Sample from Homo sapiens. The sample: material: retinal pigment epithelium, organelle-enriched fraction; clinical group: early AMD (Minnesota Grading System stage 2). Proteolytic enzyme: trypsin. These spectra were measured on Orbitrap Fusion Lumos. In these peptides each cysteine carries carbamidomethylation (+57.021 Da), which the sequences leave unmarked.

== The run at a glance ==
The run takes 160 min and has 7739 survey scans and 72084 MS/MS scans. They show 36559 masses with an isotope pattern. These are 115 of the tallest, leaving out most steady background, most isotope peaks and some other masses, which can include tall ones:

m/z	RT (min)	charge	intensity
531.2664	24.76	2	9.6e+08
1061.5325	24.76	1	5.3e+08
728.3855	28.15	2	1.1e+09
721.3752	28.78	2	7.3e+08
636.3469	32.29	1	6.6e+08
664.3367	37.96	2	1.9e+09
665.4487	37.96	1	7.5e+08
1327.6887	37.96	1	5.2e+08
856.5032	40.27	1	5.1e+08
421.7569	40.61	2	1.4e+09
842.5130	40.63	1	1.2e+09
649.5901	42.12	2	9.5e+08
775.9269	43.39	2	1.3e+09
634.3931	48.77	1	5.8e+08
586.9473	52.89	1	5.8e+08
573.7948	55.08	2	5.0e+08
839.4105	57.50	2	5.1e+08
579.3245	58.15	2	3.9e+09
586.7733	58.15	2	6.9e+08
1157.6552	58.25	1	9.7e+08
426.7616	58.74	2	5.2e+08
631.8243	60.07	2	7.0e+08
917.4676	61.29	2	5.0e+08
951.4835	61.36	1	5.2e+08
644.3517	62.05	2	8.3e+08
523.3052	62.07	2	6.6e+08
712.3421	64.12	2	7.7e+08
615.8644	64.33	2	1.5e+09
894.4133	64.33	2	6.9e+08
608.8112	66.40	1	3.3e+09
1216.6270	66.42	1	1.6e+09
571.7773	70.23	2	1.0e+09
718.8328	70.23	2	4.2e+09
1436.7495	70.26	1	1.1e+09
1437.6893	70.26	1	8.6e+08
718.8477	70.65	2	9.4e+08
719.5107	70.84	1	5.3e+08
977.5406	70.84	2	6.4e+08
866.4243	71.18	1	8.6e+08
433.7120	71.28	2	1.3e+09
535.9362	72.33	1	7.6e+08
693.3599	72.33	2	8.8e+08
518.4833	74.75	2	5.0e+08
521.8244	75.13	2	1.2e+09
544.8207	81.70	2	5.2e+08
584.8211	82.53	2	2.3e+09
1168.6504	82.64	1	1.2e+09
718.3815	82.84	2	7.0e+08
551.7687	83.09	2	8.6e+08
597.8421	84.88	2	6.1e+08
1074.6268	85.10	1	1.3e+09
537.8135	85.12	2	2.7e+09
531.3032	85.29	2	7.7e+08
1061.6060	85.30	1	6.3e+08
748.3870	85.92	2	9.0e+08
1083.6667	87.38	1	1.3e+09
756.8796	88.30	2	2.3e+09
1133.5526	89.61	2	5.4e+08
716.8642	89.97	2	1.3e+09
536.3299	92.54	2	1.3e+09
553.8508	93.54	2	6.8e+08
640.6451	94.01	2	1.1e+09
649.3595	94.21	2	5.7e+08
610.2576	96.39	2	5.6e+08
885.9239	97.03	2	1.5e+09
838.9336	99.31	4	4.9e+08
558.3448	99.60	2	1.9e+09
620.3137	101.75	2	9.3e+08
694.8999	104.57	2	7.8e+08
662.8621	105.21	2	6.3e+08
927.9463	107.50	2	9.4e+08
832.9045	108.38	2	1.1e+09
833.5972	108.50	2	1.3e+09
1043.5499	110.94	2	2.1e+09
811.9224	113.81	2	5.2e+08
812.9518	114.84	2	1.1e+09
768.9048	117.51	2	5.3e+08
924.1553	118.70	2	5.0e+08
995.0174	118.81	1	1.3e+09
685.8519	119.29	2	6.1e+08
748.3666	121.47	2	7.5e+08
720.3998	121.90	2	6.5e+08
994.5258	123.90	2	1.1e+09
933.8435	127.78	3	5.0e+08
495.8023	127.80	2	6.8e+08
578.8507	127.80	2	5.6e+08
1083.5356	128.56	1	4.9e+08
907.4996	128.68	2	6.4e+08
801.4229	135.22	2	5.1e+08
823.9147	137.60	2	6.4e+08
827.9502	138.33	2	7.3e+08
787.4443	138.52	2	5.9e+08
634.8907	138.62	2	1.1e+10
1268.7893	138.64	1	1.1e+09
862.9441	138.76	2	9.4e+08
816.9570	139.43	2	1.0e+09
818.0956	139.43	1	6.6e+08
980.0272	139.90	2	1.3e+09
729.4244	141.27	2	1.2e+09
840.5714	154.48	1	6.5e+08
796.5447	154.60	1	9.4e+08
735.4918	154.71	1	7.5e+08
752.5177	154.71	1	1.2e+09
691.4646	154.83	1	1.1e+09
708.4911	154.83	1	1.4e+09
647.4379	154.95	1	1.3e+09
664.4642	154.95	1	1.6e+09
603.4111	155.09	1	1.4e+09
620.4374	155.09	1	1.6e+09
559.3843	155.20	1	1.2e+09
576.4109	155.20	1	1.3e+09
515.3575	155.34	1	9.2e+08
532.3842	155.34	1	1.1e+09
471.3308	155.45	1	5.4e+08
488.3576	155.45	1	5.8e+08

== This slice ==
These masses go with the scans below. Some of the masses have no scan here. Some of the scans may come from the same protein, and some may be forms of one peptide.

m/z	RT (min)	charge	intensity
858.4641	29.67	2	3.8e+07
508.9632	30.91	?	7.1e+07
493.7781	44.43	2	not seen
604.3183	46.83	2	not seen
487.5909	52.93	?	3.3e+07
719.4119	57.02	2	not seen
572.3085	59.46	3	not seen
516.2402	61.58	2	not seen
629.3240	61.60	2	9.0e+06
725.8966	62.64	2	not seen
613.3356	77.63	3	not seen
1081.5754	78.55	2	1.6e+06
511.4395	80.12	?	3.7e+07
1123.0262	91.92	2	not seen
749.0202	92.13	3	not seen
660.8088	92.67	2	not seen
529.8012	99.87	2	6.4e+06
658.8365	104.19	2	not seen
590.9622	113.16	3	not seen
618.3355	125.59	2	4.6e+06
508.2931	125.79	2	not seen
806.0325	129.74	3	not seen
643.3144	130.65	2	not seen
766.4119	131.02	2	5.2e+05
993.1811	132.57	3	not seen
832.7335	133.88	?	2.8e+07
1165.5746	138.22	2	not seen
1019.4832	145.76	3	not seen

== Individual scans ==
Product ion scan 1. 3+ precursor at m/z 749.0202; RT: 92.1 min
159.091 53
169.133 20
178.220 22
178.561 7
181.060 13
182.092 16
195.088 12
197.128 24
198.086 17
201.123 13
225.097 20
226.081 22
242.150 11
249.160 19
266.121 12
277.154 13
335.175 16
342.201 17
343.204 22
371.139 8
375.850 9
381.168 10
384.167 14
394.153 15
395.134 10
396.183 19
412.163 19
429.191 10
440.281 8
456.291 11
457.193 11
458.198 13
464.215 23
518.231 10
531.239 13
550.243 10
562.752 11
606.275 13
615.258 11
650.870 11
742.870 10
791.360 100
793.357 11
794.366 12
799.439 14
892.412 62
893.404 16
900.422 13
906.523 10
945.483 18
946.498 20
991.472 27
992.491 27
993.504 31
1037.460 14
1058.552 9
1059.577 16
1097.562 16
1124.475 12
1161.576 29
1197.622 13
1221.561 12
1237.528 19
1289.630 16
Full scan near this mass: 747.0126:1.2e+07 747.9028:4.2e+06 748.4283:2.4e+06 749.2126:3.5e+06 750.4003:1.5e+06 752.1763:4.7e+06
Matches: {"QNWFWGHQGLVTPTEEGMK": "very likely, 90%"}
From: Cytochrome P450 4F11 (CYP4F11, Q9HBI6)
Peak annotations: 791.360 is y7, 892.412 is y8, 159.091 is immonium W, 1161.576 is y11, 991.472 is y9, 464.215 is y4, 226.081 is b2-NH3, 225.097 is b2-H2O, 412.163 is b3-NH3, 396.183 is y7^2, 335.175 is y3, 1289.630 is y12, 900.422 is y16-NH3^2, 1124.475 is b9-NH3, 457.193 is internal PTEE, 381.168 is internal WGH, 429.191 is b3

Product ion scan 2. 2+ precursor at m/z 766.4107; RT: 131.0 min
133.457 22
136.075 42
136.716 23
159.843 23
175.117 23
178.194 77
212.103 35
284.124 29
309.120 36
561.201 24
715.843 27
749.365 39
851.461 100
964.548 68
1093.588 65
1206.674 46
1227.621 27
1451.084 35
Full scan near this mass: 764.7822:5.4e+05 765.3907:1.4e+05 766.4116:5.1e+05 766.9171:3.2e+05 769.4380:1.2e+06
Matches: {"NPNLELPMLLSYK": "very likely, 90%"}
From: Isoform 3 of Phospholipid-transporting ATPase IG (ATP11C, Q8NB49-3)
Peak annotations: 851.461 is y7, 964.548 is y8, 1093.588 is y9, 1206.674 is y10, 136.075 is immonium Y, 309.120 is b3-NH3, 212.103 is b2

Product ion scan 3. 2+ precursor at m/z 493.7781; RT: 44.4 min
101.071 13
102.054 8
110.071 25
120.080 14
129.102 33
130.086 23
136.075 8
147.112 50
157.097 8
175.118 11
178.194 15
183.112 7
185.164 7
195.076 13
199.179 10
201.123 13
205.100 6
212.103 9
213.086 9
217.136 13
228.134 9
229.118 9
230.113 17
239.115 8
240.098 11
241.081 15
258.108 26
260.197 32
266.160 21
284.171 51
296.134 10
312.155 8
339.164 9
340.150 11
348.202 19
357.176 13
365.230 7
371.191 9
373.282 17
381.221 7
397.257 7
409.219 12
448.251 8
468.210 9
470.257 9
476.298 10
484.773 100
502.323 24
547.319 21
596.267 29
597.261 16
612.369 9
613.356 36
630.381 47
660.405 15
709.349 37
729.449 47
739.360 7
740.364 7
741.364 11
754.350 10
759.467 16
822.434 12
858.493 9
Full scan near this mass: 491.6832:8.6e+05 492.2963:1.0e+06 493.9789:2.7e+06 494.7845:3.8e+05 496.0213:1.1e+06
Matches: {"QEVQELLK": "near certain, 99%"}
From: Cytochrome P450 4F11 (CYP4F11, Q9HBI6) (or a close relative)
Peak annotations: 484.773 is parent-H2O^2, 147.112 is y1, 630.381 is y5, 729.449 is y6, 709.349 is b6-H2O, 613.356 is y5-NH3, 129.102 is y1-H2O, 260.197 is y2, 596.267 is b5-H2O, 258.108 is b2, 502.323 is y4, 130.086 is y1-NH3, 373.282 is y3, 230.113 is a2, 241.081 is b2-NH3, 101.071 is a1, 201.123 is internal EV-CO, 357.176 is b3, 822.434 is b7-H2O, 340.150 is b3-NH3, 240.098 is b2-H2O, 228.134 is internal VQ, 612.369 is y5-H2O, 858.493 is y7, 470.257 is internal VQEL, 229.118 is internal EV, 371.191 is internal QEL, 339.164 is b3-H2O, 468.210 is b4-NH3, 102.054 is immonium E, 365.230 is y6^2

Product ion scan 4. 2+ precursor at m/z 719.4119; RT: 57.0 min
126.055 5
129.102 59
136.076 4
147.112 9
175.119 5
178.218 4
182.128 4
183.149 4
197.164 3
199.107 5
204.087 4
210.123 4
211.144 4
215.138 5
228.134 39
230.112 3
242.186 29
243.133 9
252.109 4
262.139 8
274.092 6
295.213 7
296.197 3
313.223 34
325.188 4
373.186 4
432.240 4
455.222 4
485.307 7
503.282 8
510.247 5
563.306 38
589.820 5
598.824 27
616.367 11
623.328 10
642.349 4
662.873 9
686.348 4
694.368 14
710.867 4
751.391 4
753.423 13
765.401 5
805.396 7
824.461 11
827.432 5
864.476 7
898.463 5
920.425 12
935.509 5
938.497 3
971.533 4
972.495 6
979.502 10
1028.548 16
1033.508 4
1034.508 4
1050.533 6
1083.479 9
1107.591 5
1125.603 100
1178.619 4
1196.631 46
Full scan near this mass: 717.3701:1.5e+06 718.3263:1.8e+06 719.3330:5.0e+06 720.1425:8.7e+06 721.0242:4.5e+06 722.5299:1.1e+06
Matches: {"IKAPGFAHLAGLDK": "near certain, 99%"}
From: NADH dehydrogenase [ubiquinone] iron-sulfur protein 2, mitochondrial (NDUFS2, O75306)
Peak annotations: 1125.603 is y11, 129.102 is y1-H2O, 1196.631 is y12, 563.306 is y11^2, 313.223 is b3, 242.186 is b2, 598.824 is y12^2, 1028.548 is y10, 753.423 is y7, 824.461 is y8, 616.367 is y6, 623.328 is internal PGFAHL, 662.873 is y13^2, 147.112 is y1, 503.282 is y5, 262.139 is y2, 295.213 is b3-H2O, 1107.591 is y11-H2O, 510.247 is internal PGFAH, 589.820 is y12-H2O^2, 971.533 is y9, 1178.619 is y12-H2O, 432.240 is y4, 373.186 is internal APGF, 296.197 is b3-NH3

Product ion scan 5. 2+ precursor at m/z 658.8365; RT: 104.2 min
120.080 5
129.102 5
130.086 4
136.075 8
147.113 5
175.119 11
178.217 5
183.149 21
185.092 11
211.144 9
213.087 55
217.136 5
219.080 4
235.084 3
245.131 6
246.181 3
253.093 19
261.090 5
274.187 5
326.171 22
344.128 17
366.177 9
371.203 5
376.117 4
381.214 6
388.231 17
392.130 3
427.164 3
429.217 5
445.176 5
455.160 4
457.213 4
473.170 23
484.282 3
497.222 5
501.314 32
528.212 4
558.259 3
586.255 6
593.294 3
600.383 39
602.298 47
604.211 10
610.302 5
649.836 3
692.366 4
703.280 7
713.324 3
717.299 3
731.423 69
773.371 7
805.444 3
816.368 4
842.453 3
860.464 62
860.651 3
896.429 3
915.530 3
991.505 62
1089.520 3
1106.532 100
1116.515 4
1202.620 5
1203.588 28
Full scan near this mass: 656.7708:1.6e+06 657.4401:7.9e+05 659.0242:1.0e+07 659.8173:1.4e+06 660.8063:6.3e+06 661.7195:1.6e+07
Matches: {"LPDMEMVINVR": "near certain, 99%"}
From: Protein O-glucosyltransferase 1 (POGLUT1, Q8NBL1)
Peak annotations: 1106.532 is y9, 731.423 is y6, 991.505 is y8, 860.464 is y7, 213.087 is internal PD, 602.298 is y10^2, 600.383 is y5, 501.314 is y4, 1203.588 is y10, 473.170 is internal PDME, 326.171 is b3, 183.149 is a2, 344.128 is internal PDM, 388.231 is y3, 185.092 is internal PD-CO, 175.119 is y1, 604.211 is internal PDMEM, 211.144 is b2, 703.280 is internal PDMEMV, 586.255 is b5, 429.217 is a4, 274.187 is y2, 261.090 is internal ME, 371.203 is y3-NH3, 376.117 is internal DME, 457.213 is b4, 816.368 is b7, 649.836 is parent-H2O^2, 842.453 is y7-H2O, 593.294 is y10-H2O^2, 558.259 is a5, 392.130 is internal MEM, 717.299 is b6

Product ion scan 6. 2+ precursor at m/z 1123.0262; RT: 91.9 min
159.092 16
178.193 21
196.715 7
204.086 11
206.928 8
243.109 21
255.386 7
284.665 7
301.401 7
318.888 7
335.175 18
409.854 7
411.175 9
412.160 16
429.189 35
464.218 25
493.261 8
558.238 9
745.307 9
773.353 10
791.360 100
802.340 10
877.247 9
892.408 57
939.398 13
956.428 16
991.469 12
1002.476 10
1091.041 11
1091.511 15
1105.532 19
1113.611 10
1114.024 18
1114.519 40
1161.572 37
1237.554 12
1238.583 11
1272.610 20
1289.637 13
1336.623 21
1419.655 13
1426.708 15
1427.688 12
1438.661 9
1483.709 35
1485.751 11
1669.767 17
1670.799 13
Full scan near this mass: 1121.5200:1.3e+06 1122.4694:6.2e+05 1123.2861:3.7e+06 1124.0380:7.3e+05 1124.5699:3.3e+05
Same neutral mass as scan 1, in a different charge state and at about the same time. Shared peaks include that scan's b3, y3, y4, y7, y8, y9, y11 and y12.
Matches: {"QNWFWGHQGLVTPTEEGMK": "near certain, 99%"}
From: Cytochrome P450 4F11 (CYP4F11, Q9HBI6)
Peak annotations: 791.360 is y7, 892.408 is y8, 1114.519 is parent-NH3^2, 1161.572 is y11, 429.189 is b3, 1483.709 is y14, 464.218 is y4, 243.109 is b2, 1336.623 is b11-NH3, 1272.610 is y12-NH3, 335.175 is y3, 1114.024 is parent-H2O^2, 159.092 is immonium W, 412.160 is b3-NH3, 956.428 is b7, 1426.708 is y13, 939.398 is b7-NH3, 1289.637 is y12, 991.469 is y9, 1237.554 is b10-NH3, 802.340 is b6-NH3, 773.353 is y7-H2O, 558.238 is b4-H2O, 745.307 is b5-NH3, 411.175 is b3-H2O

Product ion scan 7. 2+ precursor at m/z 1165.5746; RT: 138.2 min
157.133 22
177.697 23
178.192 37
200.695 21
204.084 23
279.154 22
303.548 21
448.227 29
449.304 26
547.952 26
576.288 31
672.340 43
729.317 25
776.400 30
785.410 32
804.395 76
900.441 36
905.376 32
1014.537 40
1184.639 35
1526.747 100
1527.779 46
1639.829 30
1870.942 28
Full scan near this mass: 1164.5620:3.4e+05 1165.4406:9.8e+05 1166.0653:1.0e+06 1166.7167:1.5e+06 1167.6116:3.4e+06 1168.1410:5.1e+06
Matches: {"PGGVHQDLPLGLMDDIYQFSK": "very likely, 90%"}
From: NADH dehydrogenase [ubiquinone] iron-sulfur protein 2, mitochondrial (NDUFS2, O75306)
Peak annotations: 1526.747 is y13, 804.395 is b8, 672.340 is y5, 1014.537 is b10, 900.441 is y7, 1184.639 is b12, 785.410 is y6, 576.288 is b6, 1639.829 is y14, 776.400 is a8, 448.227 is b5

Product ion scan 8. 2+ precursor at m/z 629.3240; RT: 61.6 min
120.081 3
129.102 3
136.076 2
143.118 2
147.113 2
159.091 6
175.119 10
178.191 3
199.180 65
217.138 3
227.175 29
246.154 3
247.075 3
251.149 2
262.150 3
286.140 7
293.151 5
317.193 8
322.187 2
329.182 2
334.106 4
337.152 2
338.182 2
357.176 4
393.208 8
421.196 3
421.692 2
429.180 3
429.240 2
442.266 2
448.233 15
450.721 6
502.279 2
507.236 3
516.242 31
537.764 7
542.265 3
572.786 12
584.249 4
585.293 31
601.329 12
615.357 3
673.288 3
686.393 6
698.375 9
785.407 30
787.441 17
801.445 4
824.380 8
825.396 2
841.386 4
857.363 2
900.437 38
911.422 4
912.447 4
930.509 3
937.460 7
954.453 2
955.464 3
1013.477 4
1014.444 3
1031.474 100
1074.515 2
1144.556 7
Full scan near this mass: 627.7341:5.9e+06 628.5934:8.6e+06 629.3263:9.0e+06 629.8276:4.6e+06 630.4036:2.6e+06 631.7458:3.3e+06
Matches: {"LIMDSLHMAAR": "near certain, 99%"}
From: Mitofusin-2 (MFN2, O95140)
Peak annotations: 1031.474 is y9, 199.180 is a2, 900.437 is y8, 516.242 is y9^2, 585.293 is y5, 785.407 is y7, 227.175 is b2, 448.233 is y4, 572.786 is y10^2, 175.119 is y1, 698.375 is y6, 393.208 is y7^2, 317.193 is y3, 1144.556 is y10, 450.721 is y8^2, 293.151 is y5^2, 334.106 is internal MDS, 247.075 is internal MD, 507.236 is y9-H2O^2, 1014.444 is y9-NH3, 246.154 is y2, 542.265 is b10^2, 251.149 is internal LH, 338.182 is internal SLH

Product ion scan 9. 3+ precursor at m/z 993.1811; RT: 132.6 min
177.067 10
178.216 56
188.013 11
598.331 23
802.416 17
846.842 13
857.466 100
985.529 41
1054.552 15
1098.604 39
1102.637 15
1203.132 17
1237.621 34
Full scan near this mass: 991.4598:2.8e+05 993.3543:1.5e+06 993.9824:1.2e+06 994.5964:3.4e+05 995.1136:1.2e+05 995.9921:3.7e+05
Matches: {"DVNLRPEQLGDICVGNVLQPGAGAIMAR(me)": "long shot, 35%", "other": "likely, 65%"}
From: 3-ketoacyl-CoA thiolase, peroxisomal (ACAA1, P09110), if the peptide is right
Peak annotations: 857.466 is y9, 985.529 is y10, 1098.604 is y11, 1237.621 is b11, 598.331 is b5

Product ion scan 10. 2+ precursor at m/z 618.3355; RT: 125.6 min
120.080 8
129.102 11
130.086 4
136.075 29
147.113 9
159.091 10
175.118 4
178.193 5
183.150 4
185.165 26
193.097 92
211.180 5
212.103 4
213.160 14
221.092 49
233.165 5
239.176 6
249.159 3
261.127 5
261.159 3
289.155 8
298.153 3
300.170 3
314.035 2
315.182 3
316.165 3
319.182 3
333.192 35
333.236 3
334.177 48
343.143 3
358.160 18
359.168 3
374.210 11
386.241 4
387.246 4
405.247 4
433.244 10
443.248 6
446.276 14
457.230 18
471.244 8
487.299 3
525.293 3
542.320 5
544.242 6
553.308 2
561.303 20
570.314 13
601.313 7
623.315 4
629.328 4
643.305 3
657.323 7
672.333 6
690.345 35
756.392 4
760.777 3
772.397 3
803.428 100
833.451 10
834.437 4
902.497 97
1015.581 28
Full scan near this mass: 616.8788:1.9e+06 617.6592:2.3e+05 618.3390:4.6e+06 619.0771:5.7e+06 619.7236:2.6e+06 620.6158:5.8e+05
Matches: {"GYIVIEDLWK": "near certain, 99%"}
From: MICOS complex subunit MIC26 (APOO, Q9BUR5)
Peak annotations: 803.428 is y6, 902.497 is y7, 193.097 is a2, 221.092 is b2, 334.177 is b3, 333.192 is y2, 690.345 is y5, 136.075 is immonium Y, 1015.581 is y8, 185.165 is internal IV-CO, 561.303 is y4, 358.160 is internal IED, 457.230 is internal VIED, 446.276 is y3, 213.160 is internal IV, 129.102 is y1-H2O, 433.244 is b4, 159.091 is immonium W, 147.113 is y1, 471.244 is internal IEDL, 672.333 is y5-H2O, 544.242 is internal EDLW, 405.247 is a4, 130.086 is y1-NH3, 315.182 is y2-H2O, 300.170 is internal LW, 316.165 is b3-H2O

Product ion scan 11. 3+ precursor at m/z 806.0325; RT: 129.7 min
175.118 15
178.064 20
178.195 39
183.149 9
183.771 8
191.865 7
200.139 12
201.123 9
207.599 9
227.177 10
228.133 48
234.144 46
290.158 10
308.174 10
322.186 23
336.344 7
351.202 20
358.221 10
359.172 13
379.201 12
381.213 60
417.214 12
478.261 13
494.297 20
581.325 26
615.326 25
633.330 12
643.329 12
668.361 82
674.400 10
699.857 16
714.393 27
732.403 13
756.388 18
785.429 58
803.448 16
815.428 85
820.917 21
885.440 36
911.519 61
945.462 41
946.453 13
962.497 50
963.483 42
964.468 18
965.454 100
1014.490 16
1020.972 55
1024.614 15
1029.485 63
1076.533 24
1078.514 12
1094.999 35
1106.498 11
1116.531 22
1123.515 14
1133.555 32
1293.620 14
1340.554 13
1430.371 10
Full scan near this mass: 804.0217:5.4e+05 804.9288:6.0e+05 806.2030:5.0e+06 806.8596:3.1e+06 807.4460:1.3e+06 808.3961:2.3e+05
Matches: {"EGPLVHVACCCGNFFSSLFSK": "near certain, 99%"}
From: H(+)/Cl(-) exchange transporter 4 (CLCN4, P51793)
Peak annotations: 815.428 is y7, 668.361 is y6, 381.213 is y3, 785.429 is b8-H2O, 962.497 is y8, 234.144 is y2, 945.462 is b9-H2O, 1133.555 is y10, 714.393 is b7-H2O, 581.325 is y5, 615.326 is b6-H2O, 1076.533 is y9, 1116.531 is y10-NH3, 494.297 is y4, 803.448 is b8, 478.261 is b5-H2O, 732.403 is b7, 1340.554 is b12, 633.330 is b6, 379.201 is b4-H2O, 308.174 is internal HVA, 201.123 is internal SL

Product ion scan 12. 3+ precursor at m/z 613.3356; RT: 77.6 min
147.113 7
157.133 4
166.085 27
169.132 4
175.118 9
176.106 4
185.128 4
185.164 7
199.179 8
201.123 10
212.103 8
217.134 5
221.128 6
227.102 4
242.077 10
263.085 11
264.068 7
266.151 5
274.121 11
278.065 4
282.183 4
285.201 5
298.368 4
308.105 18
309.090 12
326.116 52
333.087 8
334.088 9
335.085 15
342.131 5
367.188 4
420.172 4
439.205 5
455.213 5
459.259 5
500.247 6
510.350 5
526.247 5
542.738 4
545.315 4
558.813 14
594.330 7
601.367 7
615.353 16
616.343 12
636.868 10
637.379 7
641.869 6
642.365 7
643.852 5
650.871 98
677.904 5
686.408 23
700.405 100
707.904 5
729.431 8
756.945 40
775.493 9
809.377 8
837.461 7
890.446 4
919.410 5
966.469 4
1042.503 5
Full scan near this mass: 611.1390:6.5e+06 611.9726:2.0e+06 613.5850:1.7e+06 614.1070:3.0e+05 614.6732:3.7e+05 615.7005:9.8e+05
Matches: {"RKPKPPAPEDLAVICF": "near certain, 99%"}
From: Long-chain-fatty-acid--CoA ligase 1 (ACSL1, P33121)
Peak annotations: 700.405 is b13^2, 650.871 is b12^2, 326.116 is y2, 756.945 is b14^2, 166.085 is y1, 308.105 is y2-H2O, 615.353 is b11^2, 558.813 is b10^2, 274.121 is internal IC, 775.493 is b7, 642.365 is b12-H2O^2 isotope, 641.869 is b12-H2O^2, 526.247 is internal PEDLA, 342.131 is internal PED, 266.151 is internal PPA, 439.205 is y3, 455.213 is internal PEDL, 285.201 is b2, 510.350 is b4, 185.128 is internal LA, 227.102 is internal PE, 157.133 is internal LA-CO

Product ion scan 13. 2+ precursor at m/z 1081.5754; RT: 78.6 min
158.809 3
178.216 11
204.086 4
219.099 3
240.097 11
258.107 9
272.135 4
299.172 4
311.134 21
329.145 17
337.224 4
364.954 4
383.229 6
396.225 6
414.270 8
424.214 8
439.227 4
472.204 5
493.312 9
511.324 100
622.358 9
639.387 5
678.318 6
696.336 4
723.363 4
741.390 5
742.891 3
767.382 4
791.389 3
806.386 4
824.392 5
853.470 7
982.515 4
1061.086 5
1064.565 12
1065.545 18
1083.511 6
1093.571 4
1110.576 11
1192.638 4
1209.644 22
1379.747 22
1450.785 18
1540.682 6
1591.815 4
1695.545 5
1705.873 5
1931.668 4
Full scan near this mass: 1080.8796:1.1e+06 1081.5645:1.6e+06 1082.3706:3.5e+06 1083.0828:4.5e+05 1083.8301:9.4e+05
Matches: {"EQAINRAGIVQEDVQPPGLK": "near certain, 99%"}
From: Small integral membrane protein 20 (SMIM20, Q8N5G0)
Peak annotations: 511.324 is y5, 1379.747 is y13, 1209.644 is y11, 311.134 is b3-H2O, 1450.785 is y14, 329.145 is b3, 1110.576 is y10, 240.097 is b2-H2O, 622.358 is y6-NH3, 258.107 is b2, 414.270 is y4, 424.214 is b4-H2O, 853.470 is y8, 472.204 is internal VQED, 639.387 is y6, 299.172 is internal AIN, 982.515 is y9

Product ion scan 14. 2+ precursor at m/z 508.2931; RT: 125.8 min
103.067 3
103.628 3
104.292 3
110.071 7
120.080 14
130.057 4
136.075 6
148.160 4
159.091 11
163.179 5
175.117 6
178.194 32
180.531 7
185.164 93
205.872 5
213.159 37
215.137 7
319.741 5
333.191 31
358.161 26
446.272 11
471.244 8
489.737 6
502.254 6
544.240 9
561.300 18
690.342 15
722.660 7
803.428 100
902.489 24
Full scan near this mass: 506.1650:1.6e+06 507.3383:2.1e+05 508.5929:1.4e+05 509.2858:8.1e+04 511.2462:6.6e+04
Relative to scan 10, the neutral mass is about 220.08 Da lighter. Recurring here: that scan's y2, y3, y4, y5, y6 and y7. Shifted by that mass: that scan's b4 to 213.159 (b2 here).
Matches: {"IVIEDLWK": "near certain, 99%"}
From: MICOS complex subunit MIC26 (APOO, Q9BUR5)
Peak annotations: 803.428 is y6, 185.164 is a2, 213.159 is b2, 333.191 is y2, 358.161 is internal IED, 902.489 is y7, 561.300 is y4, 690.342 is y5, 159.091 is immonium W, 446.272 is y3, 544.240 is internal EDLW, 471.244 is internal IEDL

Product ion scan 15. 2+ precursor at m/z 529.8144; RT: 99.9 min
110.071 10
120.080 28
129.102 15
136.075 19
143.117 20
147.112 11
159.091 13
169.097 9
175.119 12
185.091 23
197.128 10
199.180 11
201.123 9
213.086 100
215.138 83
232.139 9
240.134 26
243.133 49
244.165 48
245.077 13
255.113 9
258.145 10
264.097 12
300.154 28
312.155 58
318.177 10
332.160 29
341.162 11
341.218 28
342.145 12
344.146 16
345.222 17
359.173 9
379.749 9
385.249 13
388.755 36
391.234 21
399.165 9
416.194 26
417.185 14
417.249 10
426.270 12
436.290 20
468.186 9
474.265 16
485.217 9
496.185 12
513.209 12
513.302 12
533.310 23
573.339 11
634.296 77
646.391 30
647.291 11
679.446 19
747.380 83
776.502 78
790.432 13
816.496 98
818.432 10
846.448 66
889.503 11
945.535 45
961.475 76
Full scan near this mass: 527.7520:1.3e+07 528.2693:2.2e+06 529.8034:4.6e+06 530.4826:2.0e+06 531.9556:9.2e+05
Matches: {"IEGLLAAFPK": "near certain, 99%"}
From: Coatomer subunit delta (ARCN1, P48444)
Peak annotations: 816.496 is y8, 215.138 is a2, 243.133 is b2, 244.165 is y2, 945.535 is y9, 646.391 is y6, 300.154 is b3, 120.080 is immonium F, 533.310 is y5, 391.234 is y3, 129.102 is y1-H2O, 147.112 is y1

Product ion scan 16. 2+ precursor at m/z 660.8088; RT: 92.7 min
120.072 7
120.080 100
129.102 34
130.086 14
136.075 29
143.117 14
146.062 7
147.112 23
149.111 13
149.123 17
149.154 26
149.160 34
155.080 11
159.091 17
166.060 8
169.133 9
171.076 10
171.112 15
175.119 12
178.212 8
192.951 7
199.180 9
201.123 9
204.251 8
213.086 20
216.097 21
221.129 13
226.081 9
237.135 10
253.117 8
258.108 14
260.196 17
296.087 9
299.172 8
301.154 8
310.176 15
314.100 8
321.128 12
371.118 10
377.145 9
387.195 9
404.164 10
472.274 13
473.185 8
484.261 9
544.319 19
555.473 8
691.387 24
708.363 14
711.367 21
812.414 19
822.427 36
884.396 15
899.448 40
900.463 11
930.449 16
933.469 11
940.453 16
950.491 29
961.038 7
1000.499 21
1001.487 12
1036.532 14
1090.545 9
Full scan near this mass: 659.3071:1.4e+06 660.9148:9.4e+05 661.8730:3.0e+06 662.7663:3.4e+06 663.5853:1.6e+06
Matches: {"(ac)-MFTSTGSSGLYK": "near certain, 99%"}
From: Ubiquitin-associated domain-containing protein 2 (UBAC2, Q8NBM4)
Peak annotations: 120.080 is immonium F, 899.448 is y9, 129.102 is y1-H2O, 136.075 is immonium Y, 147.112 is y1, 711.367 is y7, 1000.499 is y10, 812.414 is y8, 310.176 is y2, 130.086 is y1-NH3, 321.128 is b2, 404.164 is b3-H2O, 146.062 is a1
Probably co-isolated: EAGLQMFGQLAR [z=2] - 175.119 is y1, 258.108 is b3, 544.319 is y5, 691.387 is y6, 822.427 is y7, 950.491 is y8

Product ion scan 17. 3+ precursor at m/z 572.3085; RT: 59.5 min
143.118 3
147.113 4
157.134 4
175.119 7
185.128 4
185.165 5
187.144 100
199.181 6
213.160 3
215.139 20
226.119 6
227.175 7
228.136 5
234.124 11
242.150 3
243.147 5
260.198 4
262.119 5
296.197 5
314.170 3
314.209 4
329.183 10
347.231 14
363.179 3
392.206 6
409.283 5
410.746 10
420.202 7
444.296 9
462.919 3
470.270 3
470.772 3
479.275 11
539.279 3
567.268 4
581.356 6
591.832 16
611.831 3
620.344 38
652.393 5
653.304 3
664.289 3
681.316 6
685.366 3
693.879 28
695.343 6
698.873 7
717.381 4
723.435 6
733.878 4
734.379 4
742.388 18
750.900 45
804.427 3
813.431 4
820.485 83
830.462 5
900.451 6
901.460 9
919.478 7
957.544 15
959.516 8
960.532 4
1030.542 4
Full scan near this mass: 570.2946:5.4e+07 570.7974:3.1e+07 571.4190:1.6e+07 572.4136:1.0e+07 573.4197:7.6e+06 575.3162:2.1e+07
Matches: {"TLNFGPQHPAAHGVLR": "near certain, 99%"}
From: NADH dehydrogenase [ubiquinone] iron-sulfur protein 2, mitochondrial (NDUFS2, O75306)
Peak annotations: 187.144 is a2, 820.485 is y8, 750.900 is y14^2, 620.344 is y12^2, 693.879 is y13^2, 215.139 is b2, 742.388 is y14-NH3^2, 591.832 is y11^2, 957.544 is y9, 479.275 is y9^2, 234.124 is internal NF-CO, 329.183 is b3, 410.746 is y8^2, 444.296 is y4, 420.202 is internal GPQH, 175.119 is y1, 723.435 is y7, 581.356 is y5, 226.119 is internal PQ, 262.119 is internal NF, 185.165 is internal VL-CO, 228.136 is internal LN, 652.393 is y6, 213.160 is internal VL, 611.831 is y12-NH3^2, 363.179 is internal PQH, 462.919 is y13^3, 685.366 is y13-NH3^2

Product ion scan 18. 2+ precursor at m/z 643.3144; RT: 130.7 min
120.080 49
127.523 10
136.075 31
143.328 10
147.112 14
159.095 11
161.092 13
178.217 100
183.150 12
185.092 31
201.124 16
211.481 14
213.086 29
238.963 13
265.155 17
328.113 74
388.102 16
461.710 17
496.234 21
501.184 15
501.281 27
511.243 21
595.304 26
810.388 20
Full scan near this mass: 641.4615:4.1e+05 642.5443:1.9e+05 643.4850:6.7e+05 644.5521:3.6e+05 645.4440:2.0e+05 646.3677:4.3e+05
Matches: {"DPDVNMLHVFV": "near certain, 99%"}
From: Acyl-CoA 6-desaturase (FADS2, O95864)
Peak annotations: 328.113 is b3, 120.080 is immonium F, 185.092 is a2, 213.086 is b2, 501.281 is y4, 511.243 is b9^2, 496.234 is internal NMLH, 461.710 is b8^2, 265.155 is y2

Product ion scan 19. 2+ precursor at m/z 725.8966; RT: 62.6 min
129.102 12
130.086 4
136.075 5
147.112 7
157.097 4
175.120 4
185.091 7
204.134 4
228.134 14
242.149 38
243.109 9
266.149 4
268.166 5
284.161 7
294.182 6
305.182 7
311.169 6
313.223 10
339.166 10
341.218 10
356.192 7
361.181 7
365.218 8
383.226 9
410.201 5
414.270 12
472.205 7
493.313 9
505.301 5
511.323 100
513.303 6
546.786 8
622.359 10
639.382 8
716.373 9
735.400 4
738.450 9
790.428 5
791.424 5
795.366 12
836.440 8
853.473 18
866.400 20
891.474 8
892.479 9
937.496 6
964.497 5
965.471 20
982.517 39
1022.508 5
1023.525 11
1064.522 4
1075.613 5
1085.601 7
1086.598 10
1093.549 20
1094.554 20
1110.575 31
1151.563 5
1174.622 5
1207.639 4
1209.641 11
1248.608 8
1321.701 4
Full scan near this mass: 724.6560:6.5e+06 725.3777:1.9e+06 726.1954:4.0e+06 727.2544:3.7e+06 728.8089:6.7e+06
Relative to scan 13, this peptide measures about 711.36 Da lighter. Shared peaks include scan 13's y4, y5, y6, y8, y9, y10 and y11.
Matches: {"AGIVQEDVQPPGLK": "near certain, 99%"}
From: Small integral membrane protein 20 (SMIM20, Q8N5G0)
Peak annotations: 511.323 is y5, 982.517 is y9, 242.149 is b3, 1110.575 is y10, 1094.554 is y10-NH3 isotope, 1093.549 is y10-NH3, 853.473 is y8, 228.134 is internal VQ, 414.270 is y4, 129.102 is y1-H2O, 1209.641 is y11, 341.218 is b4, 622.359 is y6-NH3, 313.223 is a4, 738.450 is y7, 546.786 is y10-H2O^2, 836.440 is y8-NH3, 365.218 is internal PPGL, 639.382 is y6, 147.112 is y1, 472.205 is internal VQED, 268.166 is internal PGL, 964.497 is y9-H2O, 130.086 is y1-NH3

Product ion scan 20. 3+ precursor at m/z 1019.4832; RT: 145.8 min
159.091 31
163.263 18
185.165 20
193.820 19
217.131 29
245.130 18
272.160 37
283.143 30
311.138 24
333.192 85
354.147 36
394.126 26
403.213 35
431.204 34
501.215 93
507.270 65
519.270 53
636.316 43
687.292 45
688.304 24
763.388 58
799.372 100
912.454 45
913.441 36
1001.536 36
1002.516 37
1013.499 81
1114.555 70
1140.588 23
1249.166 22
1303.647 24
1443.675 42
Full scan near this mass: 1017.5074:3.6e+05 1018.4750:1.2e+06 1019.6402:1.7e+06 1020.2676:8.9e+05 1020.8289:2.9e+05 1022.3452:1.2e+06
Matches: {"SALLDSDEPLVYFYDDVTTLYEGFQR": "very likely, 90%"}
From: Long-chain-fatty-acid--CoA ligase 1 (ACSL1, P33121)
Peak annotations: 799.372 is y6, 1013.499 is y8, 1114.555 is y9, 507.270 is y4, 912.454 is y7, 636.316 is y5, 1443.675 is y12, 272.160 is b3, 394.126 is internal YDD, 1303.647 is b12, 1140.588 is b11

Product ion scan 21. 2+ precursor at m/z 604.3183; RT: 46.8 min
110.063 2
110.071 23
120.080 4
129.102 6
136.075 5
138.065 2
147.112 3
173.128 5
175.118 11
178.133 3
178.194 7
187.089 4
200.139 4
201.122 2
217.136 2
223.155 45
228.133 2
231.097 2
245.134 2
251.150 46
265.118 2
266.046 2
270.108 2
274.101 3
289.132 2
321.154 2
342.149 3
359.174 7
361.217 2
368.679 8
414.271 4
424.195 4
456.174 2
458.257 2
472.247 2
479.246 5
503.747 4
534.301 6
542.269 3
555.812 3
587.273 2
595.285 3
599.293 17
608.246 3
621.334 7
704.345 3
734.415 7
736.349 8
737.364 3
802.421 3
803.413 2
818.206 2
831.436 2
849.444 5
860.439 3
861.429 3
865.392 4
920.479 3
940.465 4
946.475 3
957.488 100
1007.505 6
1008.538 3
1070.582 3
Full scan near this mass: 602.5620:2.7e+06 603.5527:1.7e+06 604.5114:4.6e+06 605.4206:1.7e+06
Matches: {"HLPGVNFPGNR": "near certain, 99%"}
From: Protein O-mannosyl-transferase TMEM260 (TMEM260, Q9NX78)
Peak annotations: 957.488 is y9, 251.150 is b2, 223.155 is a2, 110.071 is immonium H, 175.118 is y1, 479.246 is y9^2, 120.080 is immonium F, 940.465 is y9-NH3, 860.439 is y8, 704.345 is y6, 803.413 is y7
Probably co-isolated: EASADLSPYVR [z=2] - 534.301 is y4, 621.334 is y5, 734.415 is y6, 849.444 is y7, 920.479 is y8

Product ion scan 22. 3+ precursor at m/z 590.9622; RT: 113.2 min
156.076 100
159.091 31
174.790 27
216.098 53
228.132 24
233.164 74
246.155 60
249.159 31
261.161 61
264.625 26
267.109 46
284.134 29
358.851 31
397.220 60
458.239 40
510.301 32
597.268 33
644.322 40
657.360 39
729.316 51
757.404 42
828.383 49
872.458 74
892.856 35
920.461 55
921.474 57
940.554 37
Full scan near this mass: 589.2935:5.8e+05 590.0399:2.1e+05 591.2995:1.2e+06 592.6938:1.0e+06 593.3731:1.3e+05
Matches: {"ASNNDLNVATNFLLQH": "near certain, 99%"}
From: Ubiquitin-associated domain-containing protein 2 (UBAC2, Q8NBM4)
Peak annotations: 156.076 is y1, 872.458 is y7, 233.164 is internal FL-CO, 261.161 is internal FL, 397.220 is y3, 216.098 is internal TN, 729.316 is b7, 828.383 is b8, 267.109 is y2-NH3, 597.268 is b6-H2O, 510.301 is y4, 284.134 is y2, 228.132 is internal LN

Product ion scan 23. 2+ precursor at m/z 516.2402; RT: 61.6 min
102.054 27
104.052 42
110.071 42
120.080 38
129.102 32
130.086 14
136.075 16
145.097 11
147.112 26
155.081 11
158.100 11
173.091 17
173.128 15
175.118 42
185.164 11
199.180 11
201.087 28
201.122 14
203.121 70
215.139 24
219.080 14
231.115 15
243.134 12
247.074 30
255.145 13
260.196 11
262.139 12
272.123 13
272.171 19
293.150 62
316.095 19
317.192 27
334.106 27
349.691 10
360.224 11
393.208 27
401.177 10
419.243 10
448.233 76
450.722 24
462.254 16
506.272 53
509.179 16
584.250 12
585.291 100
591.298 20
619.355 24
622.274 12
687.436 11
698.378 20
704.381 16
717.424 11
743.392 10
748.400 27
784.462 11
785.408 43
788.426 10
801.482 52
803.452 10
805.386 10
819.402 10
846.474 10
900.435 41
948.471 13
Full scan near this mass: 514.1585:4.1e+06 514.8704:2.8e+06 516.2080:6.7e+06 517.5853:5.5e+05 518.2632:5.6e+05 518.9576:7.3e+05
Compared with scan 8, this peptide measures about 226.17 Da lighter. Shared peaks include that scan's y4, y5, y5^2, y6, y7, y7^2, y8 and y8^2.
Matches: {"MDSLHMAAR": "near certain, 99%"}
From: Mitofusin-2 (MFN2, O95140)
Peak annotations: 585.291 is y5, 448.233 is y4, 293.150 is y5^2, 785.408 is y7, 104.052 is immonium M, 110.071 is immonium H, 175.118 is y1, 900.435 is y8, 247.074 is b2, 334.106 is b3, 317.192 is y3, 393.208 is y7^2, 450.722 is y8^2, 698.378 is y6, 316.095 is b3-H2O, 173.128 is internal SL-CO, 201.122 is internal SL, 219.080 is a2, 584.250 is b5, 349.691 is y6^2

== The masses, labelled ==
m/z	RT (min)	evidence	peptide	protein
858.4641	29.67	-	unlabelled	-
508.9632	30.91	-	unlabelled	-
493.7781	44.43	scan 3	QEVQELLK	CYP4F11 (or a close relative)
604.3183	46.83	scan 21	HLPGVNFPGNR	TMEM260
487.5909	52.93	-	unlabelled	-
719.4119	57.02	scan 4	IKAPGFAHLAGLDK	NDUFS2
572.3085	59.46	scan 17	TLNFGPQHPAAHGVLR	NDUFS2
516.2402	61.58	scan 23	MDSLHMAAR	MFN2
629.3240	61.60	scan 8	LIMDSLHMAAR	MFN2
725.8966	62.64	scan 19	AGIVQEDVQPPGLK	SMIM20
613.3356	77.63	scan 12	RKPKPPAPEDLAVICF	ACSL1
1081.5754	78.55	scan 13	EQAINRAGIVQEDVQPPGLK	SMIM20
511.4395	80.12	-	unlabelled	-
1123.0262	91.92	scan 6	QNWFWGHQGLVTPTEEGMK	CYP4F11
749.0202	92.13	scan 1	QNWFWGHQGLVTPTEEGMK	CYP4F11
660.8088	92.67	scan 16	(ac)-MFTSTGSSGLYK	UBAC2
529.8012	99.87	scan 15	IEGLLAAFPK	ARCN1
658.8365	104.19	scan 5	LPDMEMVINVR	POGLUT1
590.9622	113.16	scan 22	ASNNDLNVATNFLLQH	UBAC2
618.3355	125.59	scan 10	GYIVIEDLWK	APOO
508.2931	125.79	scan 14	IVIEDLWK	APOO
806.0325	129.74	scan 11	EGPLVHVACCCGNFFSSLFSK	CLCN4
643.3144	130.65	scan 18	DPDVNMLHVFV	FADS2
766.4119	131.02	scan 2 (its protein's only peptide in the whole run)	NPNLELPMLLSYK	ATP11C (rests on one peptide)
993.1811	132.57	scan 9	DVNLRPEQLGDICVGNVLQPGAGAIMAR(me) (only a guess)	ACAA1, if the peptide is right
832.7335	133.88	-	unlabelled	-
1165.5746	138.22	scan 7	PGGVHQDLPLGLMDDIYQFSK	NDUFS2
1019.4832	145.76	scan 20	SALLDSDEPLVYFYDDVTTLYEGFQR	ACSL1

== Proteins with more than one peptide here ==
- Scans 1, 3 and 6: 2 peptides of Cytochrome P450 4F11 (CYP4F11, Q9HBI6). These scans cover residues 57-75 and 356-363 of its 524 residues. 1 of the peptides could also come from a close relative.
- Scans 4, 7 and 17: 3 peptides of NADH dehydrogenase [ubiquinone] iron-sulfur protein 2, mitochondrial (NDUFS2, O75306). These scans cover residues 81-96, 229-249 and 424-437 of its 463 residues.
- Scans 8 and 23: 2 peptides of Mitofusin-2 (MFN2, O95140). These scans cover residues 374-384 of its 757 residues.
- Scans 10 and 14: 2 peptides of MICOS complex subunit MIC26 (APOO, Q9BUR5). These scans cover residues 173-182 of its 198 residues.
- Scans 12 and 20: 2 peptides of Long-chain-fatty-acid--CoA ligase 1 (ACSL1, P33121). These scans cover residues 73-98 and 260-275 of its 698 residues.
- Scans 13 and 19: 2 peptides of Small integral membrane protein 20 (SMIM20, Q8N5G0). These scans cover residues 39-58 of its 67 residues.
- Scans 16 and 22: 2 peptides of Ubiquitin-associated domain-containing protein 2 (UBAC2, Q8NBM4). These scans cover residues 1-12 and 329-344 of its 344 residues.